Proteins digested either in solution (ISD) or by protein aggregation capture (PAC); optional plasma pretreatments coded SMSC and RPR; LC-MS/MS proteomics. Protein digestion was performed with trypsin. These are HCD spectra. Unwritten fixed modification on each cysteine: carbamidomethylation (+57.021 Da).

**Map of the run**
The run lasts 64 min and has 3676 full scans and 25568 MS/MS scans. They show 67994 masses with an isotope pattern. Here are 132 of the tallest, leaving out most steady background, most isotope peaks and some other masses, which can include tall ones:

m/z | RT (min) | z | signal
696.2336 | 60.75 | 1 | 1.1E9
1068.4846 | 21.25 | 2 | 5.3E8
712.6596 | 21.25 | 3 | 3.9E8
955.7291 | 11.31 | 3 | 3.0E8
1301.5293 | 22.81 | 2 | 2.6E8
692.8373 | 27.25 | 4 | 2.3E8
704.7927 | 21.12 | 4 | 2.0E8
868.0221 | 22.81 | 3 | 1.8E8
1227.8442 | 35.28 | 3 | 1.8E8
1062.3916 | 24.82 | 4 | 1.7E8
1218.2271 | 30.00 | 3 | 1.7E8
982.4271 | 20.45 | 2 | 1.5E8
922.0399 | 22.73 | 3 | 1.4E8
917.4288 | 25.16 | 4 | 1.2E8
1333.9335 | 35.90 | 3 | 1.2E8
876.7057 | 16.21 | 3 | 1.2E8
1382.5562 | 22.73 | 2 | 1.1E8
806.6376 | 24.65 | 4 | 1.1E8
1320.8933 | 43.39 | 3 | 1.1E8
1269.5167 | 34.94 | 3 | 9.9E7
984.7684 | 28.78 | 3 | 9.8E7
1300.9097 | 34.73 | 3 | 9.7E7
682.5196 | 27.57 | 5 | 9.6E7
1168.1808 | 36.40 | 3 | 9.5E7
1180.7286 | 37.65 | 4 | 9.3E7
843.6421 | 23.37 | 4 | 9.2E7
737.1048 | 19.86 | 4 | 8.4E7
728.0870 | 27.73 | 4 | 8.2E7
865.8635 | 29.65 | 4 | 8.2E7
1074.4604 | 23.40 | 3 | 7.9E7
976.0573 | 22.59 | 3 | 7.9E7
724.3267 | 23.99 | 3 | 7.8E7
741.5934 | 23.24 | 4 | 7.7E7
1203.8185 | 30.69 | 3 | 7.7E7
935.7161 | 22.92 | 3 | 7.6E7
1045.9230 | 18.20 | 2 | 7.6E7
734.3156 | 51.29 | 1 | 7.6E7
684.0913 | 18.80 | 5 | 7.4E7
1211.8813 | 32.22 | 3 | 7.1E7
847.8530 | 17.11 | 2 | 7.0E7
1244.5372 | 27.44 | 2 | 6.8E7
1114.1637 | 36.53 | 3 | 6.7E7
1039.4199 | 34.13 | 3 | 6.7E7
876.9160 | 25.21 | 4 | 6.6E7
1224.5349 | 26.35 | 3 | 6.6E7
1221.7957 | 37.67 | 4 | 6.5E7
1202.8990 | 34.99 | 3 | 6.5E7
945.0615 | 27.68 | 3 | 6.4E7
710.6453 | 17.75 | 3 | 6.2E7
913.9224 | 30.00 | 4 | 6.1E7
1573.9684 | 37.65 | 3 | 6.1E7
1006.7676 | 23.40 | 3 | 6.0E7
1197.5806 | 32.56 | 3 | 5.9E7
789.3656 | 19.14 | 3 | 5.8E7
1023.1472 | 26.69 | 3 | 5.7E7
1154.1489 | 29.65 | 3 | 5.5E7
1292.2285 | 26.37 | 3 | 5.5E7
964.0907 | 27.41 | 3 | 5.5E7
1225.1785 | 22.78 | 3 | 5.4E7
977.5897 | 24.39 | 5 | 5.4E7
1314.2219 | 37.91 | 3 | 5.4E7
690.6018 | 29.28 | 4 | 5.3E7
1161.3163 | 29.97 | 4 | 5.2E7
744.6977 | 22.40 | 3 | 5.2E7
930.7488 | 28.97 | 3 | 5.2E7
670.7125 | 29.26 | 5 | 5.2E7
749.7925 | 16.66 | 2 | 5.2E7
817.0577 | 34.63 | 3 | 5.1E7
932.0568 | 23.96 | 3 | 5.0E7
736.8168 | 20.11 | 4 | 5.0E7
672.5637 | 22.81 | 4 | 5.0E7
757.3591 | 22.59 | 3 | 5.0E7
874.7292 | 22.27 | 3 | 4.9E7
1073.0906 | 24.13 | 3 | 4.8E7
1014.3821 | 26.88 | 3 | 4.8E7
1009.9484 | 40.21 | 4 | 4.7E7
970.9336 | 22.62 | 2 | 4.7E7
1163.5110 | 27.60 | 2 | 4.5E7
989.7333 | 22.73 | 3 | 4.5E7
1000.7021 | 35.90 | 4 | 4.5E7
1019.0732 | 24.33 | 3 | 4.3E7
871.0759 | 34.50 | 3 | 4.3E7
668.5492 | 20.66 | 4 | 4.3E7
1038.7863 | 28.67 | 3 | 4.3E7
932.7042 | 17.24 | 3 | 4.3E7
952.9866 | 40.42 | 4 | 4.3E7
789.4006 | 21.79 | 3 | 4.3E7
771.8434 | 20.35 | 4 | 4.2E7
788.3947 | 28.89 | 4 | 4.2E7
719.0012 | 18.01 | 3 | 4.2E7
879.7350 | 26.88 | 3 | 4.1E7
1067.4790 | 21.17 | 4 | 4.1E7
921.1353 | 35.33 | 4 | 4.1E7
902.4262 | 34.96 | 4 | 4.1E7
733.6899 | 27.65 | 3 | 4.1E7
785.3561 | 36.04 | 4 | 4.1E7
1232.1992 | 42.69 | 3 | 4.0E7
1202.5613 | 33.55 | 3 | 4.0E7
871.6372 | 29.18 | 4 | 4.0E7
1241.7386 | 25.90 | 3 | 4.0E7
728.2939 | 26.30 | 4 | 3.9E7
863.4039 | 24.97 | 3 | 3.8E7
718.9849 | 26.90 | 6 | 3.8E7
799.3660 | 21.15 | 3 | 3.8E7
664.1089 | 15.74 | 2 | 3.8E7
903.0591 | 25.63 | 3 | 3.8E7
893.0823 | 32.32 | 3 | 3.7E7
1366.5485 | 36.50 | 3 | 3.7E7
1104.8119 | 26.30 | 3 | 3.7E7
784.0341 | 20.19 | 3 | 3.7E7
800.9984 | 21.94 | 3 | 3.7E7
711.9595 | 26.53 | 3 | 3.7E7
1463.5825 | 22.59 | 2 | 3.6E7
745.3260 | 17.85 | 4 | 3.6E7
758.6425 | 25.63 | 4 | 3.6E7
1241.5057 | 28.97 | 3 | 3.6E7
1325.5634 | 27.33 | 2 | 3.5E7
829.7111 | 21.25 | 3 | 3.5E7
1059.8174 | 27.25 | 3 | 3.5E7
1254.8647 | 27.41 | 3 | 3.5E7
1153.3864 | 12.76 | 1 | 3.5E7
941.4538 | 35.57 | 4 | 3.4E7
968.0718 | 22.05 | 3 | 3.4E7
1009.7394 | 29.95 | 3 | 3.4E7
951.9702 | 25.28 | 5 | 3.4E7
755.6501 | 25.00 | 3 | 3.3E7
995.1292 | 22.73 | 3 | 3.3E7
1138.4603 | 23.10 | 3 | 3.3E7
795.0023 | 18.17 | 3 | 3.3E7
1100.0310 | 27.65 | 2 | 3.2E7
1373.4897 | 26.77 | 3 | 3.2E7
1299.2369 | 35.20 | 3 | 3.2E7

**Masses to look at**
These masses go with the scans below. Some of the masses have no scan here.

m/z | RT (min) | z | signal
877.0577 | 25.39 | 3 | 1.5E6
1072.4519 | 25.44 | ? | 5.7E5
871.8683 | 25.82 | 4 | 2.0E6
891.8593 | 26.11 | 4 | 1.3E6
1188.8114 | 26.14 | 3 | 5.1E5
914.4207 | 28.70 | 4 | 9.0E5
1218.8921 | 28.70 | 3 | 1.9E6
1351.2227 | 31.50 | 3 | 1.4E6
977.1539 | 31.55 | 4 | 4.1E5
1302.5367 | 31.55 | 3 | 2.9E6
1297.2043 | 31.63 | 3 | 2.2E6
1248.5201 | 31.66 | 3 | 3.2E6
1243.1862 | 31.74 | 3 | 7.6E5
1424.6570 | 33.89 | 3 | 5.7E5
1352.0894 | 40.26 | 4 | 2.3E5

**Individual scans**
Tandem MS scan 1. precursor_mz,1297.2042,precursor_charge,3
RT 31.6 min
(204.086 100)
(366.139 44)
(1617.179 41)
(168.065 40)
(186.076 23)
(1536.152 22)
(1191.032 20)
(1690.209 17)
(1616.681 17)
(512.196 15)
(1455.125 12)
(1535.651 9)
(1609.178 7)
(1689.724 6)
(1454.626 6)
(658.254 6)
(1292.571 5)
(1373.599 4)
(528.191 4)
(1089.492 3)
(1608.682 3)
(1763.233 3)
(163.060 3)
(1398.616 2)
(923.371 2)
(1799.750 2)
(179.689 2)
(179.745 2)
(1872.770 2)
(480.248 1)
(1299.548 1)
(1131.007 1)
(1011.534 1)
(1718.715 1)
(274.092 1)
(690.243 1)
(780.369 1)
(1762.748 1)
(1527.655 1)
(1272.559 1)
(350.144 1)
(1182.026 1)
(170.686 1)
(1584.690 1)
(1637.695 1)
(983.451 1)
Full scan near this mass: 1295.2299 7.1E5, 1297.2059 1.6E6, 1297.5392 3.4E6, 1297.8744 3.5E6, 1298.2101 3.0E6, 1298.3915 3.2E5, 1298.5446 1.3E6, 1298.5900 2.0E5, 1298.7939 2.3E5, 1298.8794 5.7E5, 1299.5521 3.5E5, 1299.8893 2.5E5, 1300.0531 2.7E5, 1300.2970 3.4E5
Annotation:
mz,ion
480.248,y4
780.369,y6 +WN
923.371,b8
1299.548,b11 +FTQ
1398.616,b12 +V
1584.690,b13 +W
168.065,HexNAc-2H2O oxonium
186.076,HexNAc-H2O oxonium
204.086,HexNAc oxonium
366.139,HexHexNAc oxonium
512.196,HexHexNAcFuc oxonium
528.191,Hex2HexNAc oxonium
1089.492,Y0(2+)
1191.032,Y1(2+)
1292.571,Y2(2+)
1373.599,Y3(2+)
1454.626,Y4(2+)
1535.651,Y5(2+)
1455.125,Y4(2+) 13C
1536.152,Y5(2+) 13C
ID: KDYGSQEDFTQVWNTTMK carrying about 1712 Da of N-glycan of unsettled composition - 90%

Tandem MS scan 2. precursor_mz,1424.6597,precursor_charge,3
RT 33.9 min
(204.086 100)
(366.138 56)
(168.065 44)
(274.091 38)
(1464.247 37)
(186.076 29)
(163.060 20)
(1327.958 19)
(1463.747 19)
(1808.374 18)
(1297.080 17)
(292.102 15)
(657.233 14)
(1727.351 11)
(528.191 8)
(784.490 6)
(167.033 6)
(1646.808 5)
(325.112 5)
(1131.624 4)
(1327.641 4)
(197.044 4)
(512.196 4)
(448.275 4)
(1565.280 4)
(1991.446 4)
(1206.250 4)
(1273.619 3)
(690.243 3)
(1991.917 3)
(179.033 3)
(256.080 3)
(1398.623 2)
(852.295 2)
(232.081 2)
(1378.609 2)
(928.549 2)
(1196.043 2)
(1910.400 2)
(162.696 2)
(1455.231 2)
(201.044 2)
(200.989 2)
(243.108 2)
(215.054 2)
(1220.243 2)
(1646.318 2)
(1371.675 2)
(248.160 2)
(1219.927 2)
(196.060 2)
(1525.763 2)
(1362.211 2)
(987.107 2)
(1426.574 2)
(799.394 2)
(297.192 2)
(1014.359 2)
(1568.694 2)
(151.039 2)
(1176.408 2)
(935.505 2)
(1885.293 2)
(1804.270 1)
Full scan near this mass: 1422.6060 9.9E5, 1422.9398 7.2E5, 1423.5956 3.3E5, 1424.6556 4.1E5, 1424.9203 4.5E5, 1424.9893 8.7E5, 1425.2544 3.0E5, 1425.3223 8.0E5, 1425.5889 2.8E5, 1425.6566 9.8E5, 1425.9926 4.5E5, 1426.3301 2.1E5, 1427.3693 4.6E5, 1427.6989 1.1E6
Annotation: none made
ID: not identified

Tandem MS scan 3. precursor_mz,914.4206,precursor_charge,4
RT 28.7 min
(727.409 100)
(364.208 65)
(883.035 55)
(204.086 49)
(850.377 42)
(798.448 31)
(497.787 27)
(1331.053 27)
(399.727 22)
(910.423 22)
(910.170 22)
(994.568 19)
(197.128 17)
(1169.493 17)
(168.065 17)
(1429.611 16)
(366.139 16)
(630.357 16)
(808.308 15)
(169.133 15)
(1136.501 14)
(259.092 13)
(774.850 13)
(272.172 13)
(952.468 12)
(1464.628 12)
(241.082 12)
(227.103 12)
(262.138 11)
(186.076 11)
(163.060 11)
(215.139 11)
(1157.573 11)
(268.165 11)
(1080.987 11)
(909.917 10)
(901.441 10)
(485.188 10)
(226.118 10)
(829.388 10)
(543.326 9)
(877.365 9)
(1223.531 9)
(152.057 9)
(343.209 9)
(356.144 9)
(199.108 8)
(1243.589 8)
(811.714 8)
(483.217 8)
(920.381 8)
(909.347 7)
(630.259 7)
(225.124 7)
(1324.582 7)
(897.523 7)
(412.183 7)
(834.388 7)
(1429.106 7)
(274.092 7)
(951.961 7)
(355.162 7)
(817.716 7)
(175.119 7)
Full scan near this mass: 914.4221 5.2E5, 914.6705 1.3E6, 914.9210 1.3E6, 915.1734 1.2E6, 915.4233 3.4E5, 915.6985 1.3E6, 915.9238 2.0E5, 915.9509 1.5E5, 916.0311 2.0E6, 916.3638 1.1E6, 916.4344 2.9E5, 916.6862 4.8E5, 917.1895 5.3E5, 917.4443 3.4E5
Annotation:
mz,ion
175.119,y1 +R
272.172,y2 +P
343.209,y3 +A
543.326,y5 +TV
630.357,y6 +S
727.409,y7 +P
364.208,y7(2+)
798.448,y8 +A
399.727,y8(2+)
897.523,y9 +V
994.568,y10 +P
497.787,y10(2+)
901.441,y17(2+)
951.961,y18(2+) +T
1243.589,y23(2+)
829.388,y23(3+)
630.259,b5
1169.493,b10
1331.053,b23(2+)
1429.106,b25(2+) +PV
1464.628,b26(2+) +A
225.124,b2-H2O
215.139,a2
909.917,precursor-H2O(4+)
910.170,precursor-NH3(4+)
169.133,int. PV-CO
197.128,int. PV
199.108,int. TP
226.118,int. PQ
227.103,int. PE
241.082,int. EE-H2O
259.092,int. EE
268.165,int. PVA
355.162,int. PQE
356.144,int. PEE
412.183,int. EGPQ
483.217,int. PQEQ
485.188,int. PEEE
910.423,precursor-NH3(4+) 13C
952.468,y18(2+) 13C
1429.611,b25(2+) 13C
ID: ELEEEGPQEQPEEEVTPGHEEEEPVAPSTVAPR - 90%

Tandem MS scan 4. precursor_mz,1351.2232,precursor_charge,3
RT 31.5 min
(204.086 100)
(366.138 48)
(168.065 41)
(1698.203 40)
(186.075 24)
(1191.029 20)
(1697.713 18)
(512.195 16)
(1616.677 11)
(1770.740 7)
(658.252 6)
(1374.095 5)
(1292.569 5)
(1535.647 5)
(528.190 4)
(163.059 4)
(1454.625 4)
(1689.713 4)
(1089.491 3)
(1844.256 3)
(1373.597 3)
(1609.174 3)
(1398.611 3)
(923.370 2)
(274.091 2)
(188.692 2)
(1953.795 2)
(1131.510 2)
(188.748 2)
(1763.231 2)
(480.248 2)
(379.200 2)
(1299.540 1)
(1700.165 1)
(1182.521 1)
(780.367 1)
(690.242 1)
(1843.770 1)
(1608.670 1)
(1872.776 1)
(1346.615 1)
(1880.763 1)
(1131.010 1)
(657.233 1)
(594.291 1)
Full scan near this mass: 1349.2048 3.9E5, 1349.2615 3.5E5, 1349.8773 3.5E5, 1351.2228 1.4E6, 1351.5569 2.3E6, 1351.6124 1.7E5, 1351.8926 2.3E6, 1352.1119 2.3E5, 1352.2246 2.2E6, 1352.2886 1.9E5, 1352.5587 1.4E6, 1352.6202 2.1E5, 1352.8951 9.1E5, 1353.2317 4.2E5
Annotation:
mz,ion
379.200,y3 +TMK
480.248,y4 +T
594.291,y5 +N
780.367,y6 +W
923.370,b8
1299.540,b11 +FTQ
1398.611,b12 +V
168.065,HexNAc-2H2O oxonium
186.075,HexNAc-H2O oxonium
204.086,HexNAc oxonium
366.138,HexHexNAc oxonium
512.195,HexHexNAcFuc oxonium
528.190,Hex2HexNAc oxonium
1089.491,Y0(2+)
1191.029,Y1(2+)
1292.569,Y2(2+)
1373.597,Y3(2+)
1454.625,Y4(2+)
1535.647,Y5(2+)
1374.095,Y3(2+) 13C
ID: KDYGSQEDFTQVWNTTMK plus an N-glycan near 1874 Da; its composition is open - 90%

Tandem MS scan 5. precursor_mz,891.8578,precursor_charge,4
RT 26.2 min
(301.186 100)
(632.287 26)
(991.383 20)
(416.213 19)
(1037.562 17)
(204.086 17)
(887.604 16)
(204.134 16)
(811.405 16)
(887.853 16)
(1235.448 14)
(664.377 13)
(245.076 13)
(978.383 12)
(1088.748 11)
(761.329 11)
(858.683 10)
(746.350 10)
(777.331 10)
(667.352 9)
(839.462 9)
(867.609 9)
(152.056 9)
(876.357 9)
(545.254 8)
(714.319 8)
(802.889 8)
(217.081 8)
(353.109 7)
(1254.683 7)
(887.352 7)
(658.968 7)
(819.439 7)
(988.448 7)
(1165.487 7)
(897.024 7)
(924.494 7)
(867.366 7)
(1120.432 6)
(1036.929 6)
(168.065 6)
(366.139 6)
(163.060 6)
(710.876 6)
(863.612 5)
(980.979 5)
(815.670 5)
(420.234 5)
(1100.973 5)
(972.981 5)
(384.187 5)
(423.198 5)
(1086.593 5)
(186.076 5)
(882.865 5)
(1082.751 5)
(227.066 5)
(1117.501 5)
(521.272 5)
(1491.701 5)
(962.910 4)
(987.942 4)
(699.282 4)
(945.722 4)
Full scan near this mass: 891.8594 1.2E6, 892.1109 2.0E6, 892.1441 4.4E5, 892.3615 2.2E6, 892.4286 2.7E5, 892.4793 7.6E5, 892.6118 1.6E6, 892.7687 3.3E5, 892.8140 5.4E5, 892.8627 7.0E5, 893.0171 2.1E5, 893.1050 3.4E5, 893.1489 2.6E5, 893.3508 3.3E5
Annotation:
mz,ion
204.134,y2 +GK
301.186,y3 +P
416.213,y4 +D
545.254,y5 +E
632.287,y6 +S
761.329,y7 +E
876.357,y8 +D
991.383,y9 +D
1120.432,y10 +E
1235.448,y11 +D
664.377,b6
1491.701,b13
746.350,b13(2+)
802.889,b14(2+) +L
1036.929,b18(2+)
1100.973,b19(2+) +Q
1165.487,b20(2+) +E
777.331,b20(3+)
815.670,b21(3+) +D
858.683,b22(3+) +E
897.024,b23(3+) +D
978.383,b25(3+) +DE
1088.748,b28(3+) +SED
987.942,b18-H3PO4(2+)
867.366,precursor-H3PO4(4+)
887.352,precursor-H2O(4+)
887.604,precursor-NH3(4+)
217.081,int. ES
227.066,int. ED-H2O
245.076,int. ED
423.198,int. DLGH
699.282,int. PVEEED
887.853,precursor-NH3(4+) 13C
988.448,b18-H3PO4(2+) 13C
ID: LKDLGHPVEEEDELES[Phospho]GDQEDEDDESEDPGK - 95%

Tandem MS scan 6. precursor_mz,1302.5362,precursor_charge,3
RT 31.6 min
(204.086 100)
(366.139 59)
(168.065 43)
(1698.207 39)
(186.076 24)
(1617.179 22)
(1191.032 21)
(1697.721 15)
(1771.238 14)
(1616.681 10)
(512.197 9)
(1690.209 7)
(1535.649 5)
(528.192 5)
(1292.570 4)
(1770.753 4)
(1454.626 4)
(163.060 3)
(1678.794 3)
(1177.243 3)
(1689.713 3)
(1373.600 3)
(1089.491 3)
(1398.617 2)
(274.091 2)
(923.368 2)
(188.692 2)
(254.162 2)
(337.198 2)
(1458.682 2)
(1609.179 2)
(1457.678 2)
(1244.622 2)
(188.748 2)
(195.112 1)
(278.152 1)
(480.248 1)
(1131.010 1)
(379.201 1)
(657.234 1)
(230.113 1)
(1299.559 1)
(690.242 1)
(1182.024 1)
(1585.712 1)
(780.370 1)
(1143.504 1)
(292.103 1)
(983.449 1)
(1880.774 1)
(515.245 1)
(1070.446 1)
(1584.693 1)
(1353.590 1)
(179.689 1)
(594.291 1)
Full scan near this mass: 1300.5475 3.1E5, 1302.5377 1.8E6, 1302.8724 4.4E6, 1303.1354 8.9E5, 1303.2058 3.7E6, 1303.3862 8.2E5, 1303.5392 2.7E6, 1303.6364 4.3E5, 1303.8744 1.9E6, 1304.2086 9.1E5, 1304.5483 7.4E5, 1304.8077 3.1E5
Annotation:
mz,ion
278.152,y2 +MK
379.201,y3 +T
480.248,y4 +T
594.291,y5 +N
780.370,y6 +W
923.368,b8
1070.446,b9 +F
1299.559,b11 +TQ
1398.617,b12 +V
1584.693,b13 +W
168.065,HexNAc-2H2O oxonium
186.076,HexNAc-H2O oxonium
204.086,HexNAc oxonium
366.139,HexHexNAc oxonium
512.197,HexHexNAcFuc oxonium
528.192,Hex2HexNAc oxonium
1089.491,Y0(2+)
1191.032,Y1(2+)
1292.570,Y2(2+)
1373.600,Y3(2+)
1454.626,Y4(2+)
1535.649,Y5(2+)
230.113,int. TQ
ID: KDYGSQEDFTQVWNTTMK carrying about 1728 Da of N-glycan of unsettled composition - 90%

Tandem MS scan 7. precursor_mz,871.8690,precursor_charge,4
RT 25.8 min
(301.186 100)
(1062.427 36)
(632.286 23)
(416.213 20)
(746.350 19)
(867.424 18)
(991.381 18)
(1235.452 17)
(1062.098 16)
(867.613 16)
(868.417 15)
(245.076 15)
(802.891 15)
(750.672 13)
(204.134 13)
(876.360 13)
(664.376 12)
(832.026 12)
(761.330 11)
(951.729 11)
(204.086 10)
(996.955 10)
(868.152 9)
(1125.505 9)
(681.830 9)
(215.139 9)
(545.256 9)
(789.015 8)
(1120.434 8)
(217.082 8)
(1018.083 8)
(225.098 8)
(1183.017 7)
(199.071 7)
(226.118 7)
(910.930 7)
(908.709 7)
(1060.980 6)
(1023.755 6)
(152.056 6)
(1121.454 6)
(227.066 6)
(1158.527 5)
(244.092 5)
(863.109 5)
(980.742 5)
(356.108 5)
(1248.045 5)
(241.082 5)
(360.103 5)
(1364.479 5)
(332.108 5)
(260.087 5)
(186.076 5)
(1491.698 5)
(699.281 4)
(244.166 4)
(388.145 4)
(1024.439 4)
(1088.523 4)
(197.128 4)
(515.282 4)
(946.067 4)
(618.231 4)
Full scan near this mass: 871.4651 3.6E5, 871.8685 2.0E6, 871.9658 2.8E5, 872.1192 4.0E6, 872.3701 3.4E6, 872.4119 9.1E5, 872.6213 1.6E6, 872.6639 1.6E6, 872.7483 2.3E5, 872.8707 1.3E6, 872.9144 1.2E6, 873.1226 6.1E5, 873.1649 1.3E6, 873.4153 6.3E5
Against scan 5, this peptide measures about 79.96 Da lighter. Shared peaks include that scan's y4, y5, y6, y7, y8, y9, y10 and y11. Moved by the same mass, divided by the ion's charge: scan 5's b18(2+) to 996.955, b19(2+) to 1060.980, b20(2+) to 1125.505, b20(3+) to 750.672, b21(3+) to 789.015.
Annotation:
mz,ion
204.134,y2 +GK
301.186,y3 +P
416.213,y4 +D
545.256,y5 +E
632.286,y6 +S
761.330,y7 +E
876.360,y8 +D
991.381,y9 +D
1120.434,y10 +E
1235.452,y11 +D
618.231,y11(2+)
664.376,b6
681.830,b12(2+)
1491.698,b13 +E
746.350,b13(2+)
802.891,b14(2+) +L
910.930,b16(2+) +ES
996.955,b18(2+) +GD
1060.980,b19(2+) +Q
1125.505,b20(2+) +E
750.672,b20(3+)
1183.017,b21(2+) +D
789.015,b21(3+)
832.026,b22(3+) +E
908.709,b24(3+) +DD
951.729,b25(3+) +E
980.742,b26(3+) +S
1023.755,b27(3+) +E
1062.098,b28(3+) +D
867.613,precursor-NH3(4+)
197.128,int. PV
199.071,int. ES-H2O
217.082,int. ES
227.066,int. ED-H2O
244.092,int. DQ
245.076,int. ED
260.087,int. SGD
332.108,int. DES
360.103,int. DED
388.145,int. SGDQ
699.281,int. PVEEED
1062.427,b28(3+) 13C
ID: LKDLGHPVEEEDELESGDQEDEDDESEDPGK - 99%

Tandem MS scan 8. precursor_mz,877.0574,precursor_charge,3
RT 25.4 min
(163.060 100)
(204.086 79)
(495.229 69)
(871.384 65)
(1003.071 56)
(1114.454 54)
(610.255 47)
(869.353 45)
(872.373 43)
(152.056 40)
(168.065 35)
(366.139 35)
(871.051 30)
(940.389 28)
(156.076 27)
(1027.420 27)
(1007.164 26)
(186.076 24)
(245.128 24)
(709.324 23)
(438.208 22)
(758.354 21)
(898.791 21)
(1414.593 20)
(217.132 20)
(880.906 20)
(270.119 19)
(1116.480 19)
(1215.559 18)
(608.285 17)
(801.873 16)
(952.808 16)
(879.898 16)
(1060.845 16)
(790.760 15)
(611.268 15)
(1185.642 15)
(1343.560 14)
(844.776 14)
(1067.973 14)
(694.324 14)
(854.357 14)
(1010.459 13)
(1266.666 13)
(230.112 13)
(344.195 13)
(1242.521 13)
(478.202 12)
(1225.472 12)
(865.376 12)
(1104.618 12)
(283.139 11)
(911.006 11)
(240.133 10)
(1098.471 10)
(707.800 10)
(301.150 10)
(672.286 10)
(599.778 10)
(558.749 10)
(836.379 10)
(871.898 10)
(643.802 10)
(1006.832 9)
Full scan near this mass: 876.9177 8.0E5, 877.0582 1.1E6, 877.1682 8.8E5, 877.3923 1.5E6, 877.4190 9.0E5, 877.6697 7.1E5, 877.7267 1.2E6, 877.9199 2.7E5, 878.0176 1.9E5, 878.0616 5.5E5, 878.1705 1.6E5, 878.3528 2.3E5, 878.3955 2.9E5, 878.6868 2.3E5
Annotation:
mz,ion
156.076,y1 +H
270.119,y2 +N
438.208,y4 +PA
495.229,y5 +G
610.255,y6 +D
709.324,y7 +V
869.353,y8 +C
940.389,y9 +A
1027.420,y10 +S
1114.454,y11 +S
1242.521,y12 +Q
1343.560,y13 +T
672.286,y13(2+)
1414.593,y14 +A
707.800,y14(2+)
872.373,b7
1116.480,b9 +PF
558.749,b9(2+)
1215.559,b10 +V
608.285,b10(2+)
643.802,b11(2+) +A
694.324,b12(2+) +T
758.354,b13(2+) +Q
801.873,b14(2+) +S
880.906,b16(2+) +SA
1010.459,b18(2+) +CV
1067.973,b19(2+) +D
478.202,y5-NH3
1225.472,y12-NH3
854.357,b7-H2O
1098.471,b9-H2O
599.778,b10-NH3(2+)
836.379,b15-H2O(2+)
871.898,b16-H2O(2+)
871.051,precursor-H2O(3+)
871.384,precursor-NH3(3+)
217.132,int. PF-CO
230.112,int. TQ
245.128,int. PF
283.139,int. PAN
301.150,int. ATQ
344.195,int. PFV
ID: EDQKQNEPFVATQSSACVDGPANH - 99%

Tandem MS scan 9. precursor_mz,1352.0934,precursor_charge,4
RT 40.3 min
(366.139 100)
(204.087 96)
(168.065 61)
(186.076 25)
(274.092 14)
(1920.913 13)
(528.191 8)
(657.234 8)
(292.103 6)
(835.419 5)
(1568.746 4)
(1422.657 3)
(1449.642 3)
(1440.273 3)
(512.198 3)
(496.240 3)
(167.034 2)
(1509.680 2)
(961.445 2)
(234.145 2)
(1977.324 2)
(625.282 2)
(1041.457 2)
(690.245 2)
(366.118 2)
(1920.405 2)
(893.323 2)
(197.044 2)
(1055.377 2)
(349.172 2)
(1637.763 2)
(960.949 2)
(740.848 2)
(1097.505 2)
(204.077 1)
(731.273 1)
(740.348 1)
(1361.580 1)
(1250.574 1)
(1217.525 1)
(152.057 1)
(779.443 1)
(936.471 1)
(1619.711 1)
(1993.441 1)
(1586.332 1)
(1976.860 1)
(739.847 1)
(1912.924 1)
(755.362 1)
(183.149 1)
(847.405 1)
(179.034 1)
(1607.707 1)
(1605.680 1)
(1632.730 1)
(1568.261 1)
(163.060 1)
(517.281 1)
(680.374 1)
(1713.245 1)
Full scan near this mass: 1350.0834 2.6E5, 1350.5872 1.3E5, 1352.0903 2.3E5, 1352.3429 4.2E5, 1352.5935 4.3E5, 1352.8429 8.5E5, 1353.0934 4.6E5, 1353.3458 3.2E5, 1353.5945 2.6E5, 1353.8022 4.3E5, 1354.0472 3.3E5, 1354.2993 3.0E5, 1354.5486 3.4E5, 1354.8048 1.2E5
Annotation:
mz,ion
234.145,y2 +SK
349.172,y3 +D
496.240,y4 +F
625.282,y5 +E
835.419,y7 +PI
936.471,y8 +T
1422.657,y12
1509.680,y13 +S
1637.763,y15 +GA
1920.913,y17 +PW
960.949,y17(2+)
1097.505,y19(2+) +LC
1568.261,y29(2+)
755.362,b8
1619.711,y15-H2O
168.065,HexNAc-2H2O oxonium
186.076,HexNAc-H2O oxonium
204.087,HexNAc oxonium
366.139,HexHexNAc oxonium
512.198,HexHexNAcFuc oxonium
528.191,Hex2HexNAc oxonium
1920.405,Y1(2+)
1993.441,Y1+Fuc(2+)
961.445,y17(2+) 13C
ID: ANTSQPGVLQGGAVYLCPWGASPTQCTPIEFDSK with an N-glycan of about 1769 Da, composition not settled - 90%

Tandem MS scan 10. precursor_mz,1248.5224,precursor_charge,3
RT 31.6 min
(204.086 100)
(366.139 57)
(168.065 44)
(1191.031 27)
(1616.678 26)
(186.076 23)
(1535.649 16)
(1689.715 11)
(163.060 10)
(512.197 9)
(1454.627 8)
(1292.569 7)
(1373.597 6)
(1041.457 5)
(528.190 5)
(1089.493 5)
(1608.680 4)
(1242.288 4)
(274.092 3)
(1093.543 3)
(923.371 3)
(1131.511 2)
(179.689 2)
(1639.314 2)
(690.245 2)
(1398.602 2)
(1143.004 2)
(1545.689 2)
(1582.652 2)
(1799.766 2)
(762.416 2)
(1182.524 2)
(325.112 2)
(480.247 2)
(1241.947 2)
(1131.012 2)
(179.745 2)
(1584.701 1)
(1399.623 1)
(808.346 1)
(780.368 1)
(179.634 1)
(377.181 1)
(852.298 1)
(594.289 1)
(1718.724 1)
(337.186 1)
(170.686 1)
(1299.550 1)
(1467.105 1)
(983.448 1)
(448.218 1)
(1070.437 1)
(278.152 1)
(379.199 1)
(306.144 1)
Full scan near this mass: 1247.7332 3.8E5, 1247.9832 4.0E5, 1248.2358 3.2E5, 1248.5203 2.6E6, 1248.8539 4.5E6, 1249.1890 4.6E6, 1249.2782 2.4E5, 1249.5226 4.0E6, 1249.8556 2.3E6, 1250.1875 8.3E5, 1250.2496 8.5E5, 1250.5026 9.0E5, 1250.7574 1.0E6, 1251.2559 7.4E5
Annotation:
mz,ion
278.152,y2 +MK
379.199,y3 +T
480.247,y4 +T
594.289,y5 +N
780.368,y6 +W
808.346,b7
923.371,b8 +D
1070.437,b9 +F
1299.550,b11 +TQ
1398.602,b12 +V
1584.701,b13 +W
1799.766,b15 +NT
168.065,HexNAc-2H2O oxonium
186.076,HexNAc-H2O oxonium
204.086,HexNAc oxonium
366.139,HexHexNAc oxonium
512.197,HexHexNAcFuc oxonium
528.190,Hex2HexNAc oxonium
1089.493,Y0(2+)
1191.031,Y1(2+)
1292.569,Y2(2+)
1373.597,Y3(2+)
1454.627,Y4(2+)
1535.649,Y5(2+)
377.181,int. FTQ
ID: KDYGSQEDFTQVWN[Glycan:HexNAc3Hex5Fuc1]TTMK - 90%

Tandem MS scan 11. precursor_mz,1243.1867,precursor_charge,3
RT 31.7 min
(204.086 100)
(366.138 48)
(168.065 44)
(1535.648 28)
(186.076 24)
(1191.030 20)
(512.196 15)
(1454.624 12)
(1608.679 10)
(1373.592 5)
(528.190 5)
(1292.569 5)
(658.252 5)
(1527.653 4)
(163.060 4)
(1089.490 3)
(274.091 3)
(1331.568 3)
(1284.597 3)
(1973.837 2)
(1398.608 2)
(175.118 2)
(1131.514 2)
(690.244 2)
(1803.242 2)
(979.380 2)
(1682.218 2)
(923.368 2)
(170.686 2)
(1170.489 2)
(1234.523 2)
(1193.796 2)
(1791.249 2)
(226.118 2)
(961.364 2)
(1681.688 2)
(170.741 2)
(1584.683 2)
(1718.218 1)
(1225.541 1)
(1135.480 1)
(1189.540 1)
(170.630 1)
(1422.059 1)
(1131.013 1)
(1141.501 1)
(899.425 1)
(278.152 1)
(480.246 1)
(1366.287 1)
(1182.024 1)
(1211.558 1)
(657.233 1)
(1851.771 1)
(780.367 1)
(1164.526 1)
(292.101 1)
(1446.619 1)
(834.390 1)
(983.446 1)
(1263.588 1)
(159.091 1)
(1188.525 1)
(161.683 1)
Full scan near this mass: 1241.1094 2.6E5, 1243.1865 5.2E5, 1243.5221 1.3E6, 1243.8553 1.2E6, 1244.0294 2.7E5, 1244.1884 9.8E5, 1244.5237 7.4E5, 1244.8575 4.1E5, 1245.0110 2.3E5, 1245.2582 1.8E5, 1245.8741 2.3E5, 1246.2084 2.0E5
Annotation:
mz,ion
278.152,y2 +MK
480.246,y4 +TT
780.367,y6 +WN
923.368,b8
1398.608,b12
1584.683,b13 +W
226.118,b2-H2O
168.065,HexNAc-2H2O oxonium
186.076,HexNAc-H2O oxonium
204.086,HexNAc oxonium
366.138,HexHexNAc oxonium
512.196,HexHexNAcFuc oxonium
528.190,Hex2HexNAc oxonium
1089.490,Y0(2+)
1191.030,Y1(2+)
1292.569,Y2(2+)
1373.592,Y3(2+)
1454.624,Y4(2+)
1535.648,Y5(2+)
159.091,immonium W
ID: KDYGSQEDFTQVWNTTMK with an N-glycan of about 1550 Da, composition not settled - 90%

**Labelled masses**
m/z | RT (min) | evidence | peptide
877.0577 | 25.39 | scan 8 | EDQKQNEPFVATQSSACVDGPANH
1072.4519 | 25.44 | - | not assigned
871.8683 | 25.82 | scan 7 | LKDLGHPVEEEDELESGDQEDEDDESEDPGK
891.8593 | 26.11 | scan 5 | LKDLGHPVEEEDELES[Phospho]GDQEDEDDESEDPGK
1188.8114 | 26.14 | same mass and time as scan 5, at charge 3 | LKDLGHPVEEEDELES[Phospho]GDQEDEDDESEDPGK
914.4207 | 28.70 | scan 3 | ELEEEGPQEQPEEEVTPGHEEEEPVAPSTVAPR
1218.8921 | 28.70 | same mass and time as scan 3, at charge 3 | ELEEEGPQEQPEEEVTPGHEEEEPVAPSTVAPR
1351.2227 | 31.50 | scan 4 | KDYGSQEDFTQVWNTTMK with an N-glycan of about 1874 Da, composition not settled
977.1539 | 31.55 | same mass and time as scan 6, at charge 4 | KDYGSQEDFTQVWNTTMK plus an N-glycan near 1728 Da; its composition is open
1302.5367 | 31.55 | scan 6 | KDYGSQEDFTQVWNTTMK carrying about 1728 Da of N-glycan of unsettled composition
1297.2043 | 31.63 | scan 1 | KDYGSQEDFTQVWNTTMK, glycosylated (about 1712 Da of glycan, composition uncertain)
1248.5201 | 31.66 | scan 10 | KDYGSQEDFTQVWN[Glycan:HexNAc3Hex5Fuc1]TTMK
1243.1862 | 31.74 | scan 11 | KDYGSQEDFTQVWNTTMK plus an N-glycan near 1550 Da; its composition is open
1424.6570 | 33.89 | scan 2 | not assigned
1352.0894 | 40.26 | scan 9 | ANTSQPGVLQGGAVYLCPWGASPTQCTPIEFDSK, glycosylated (about 1769 Da of glycan, composition uncertain)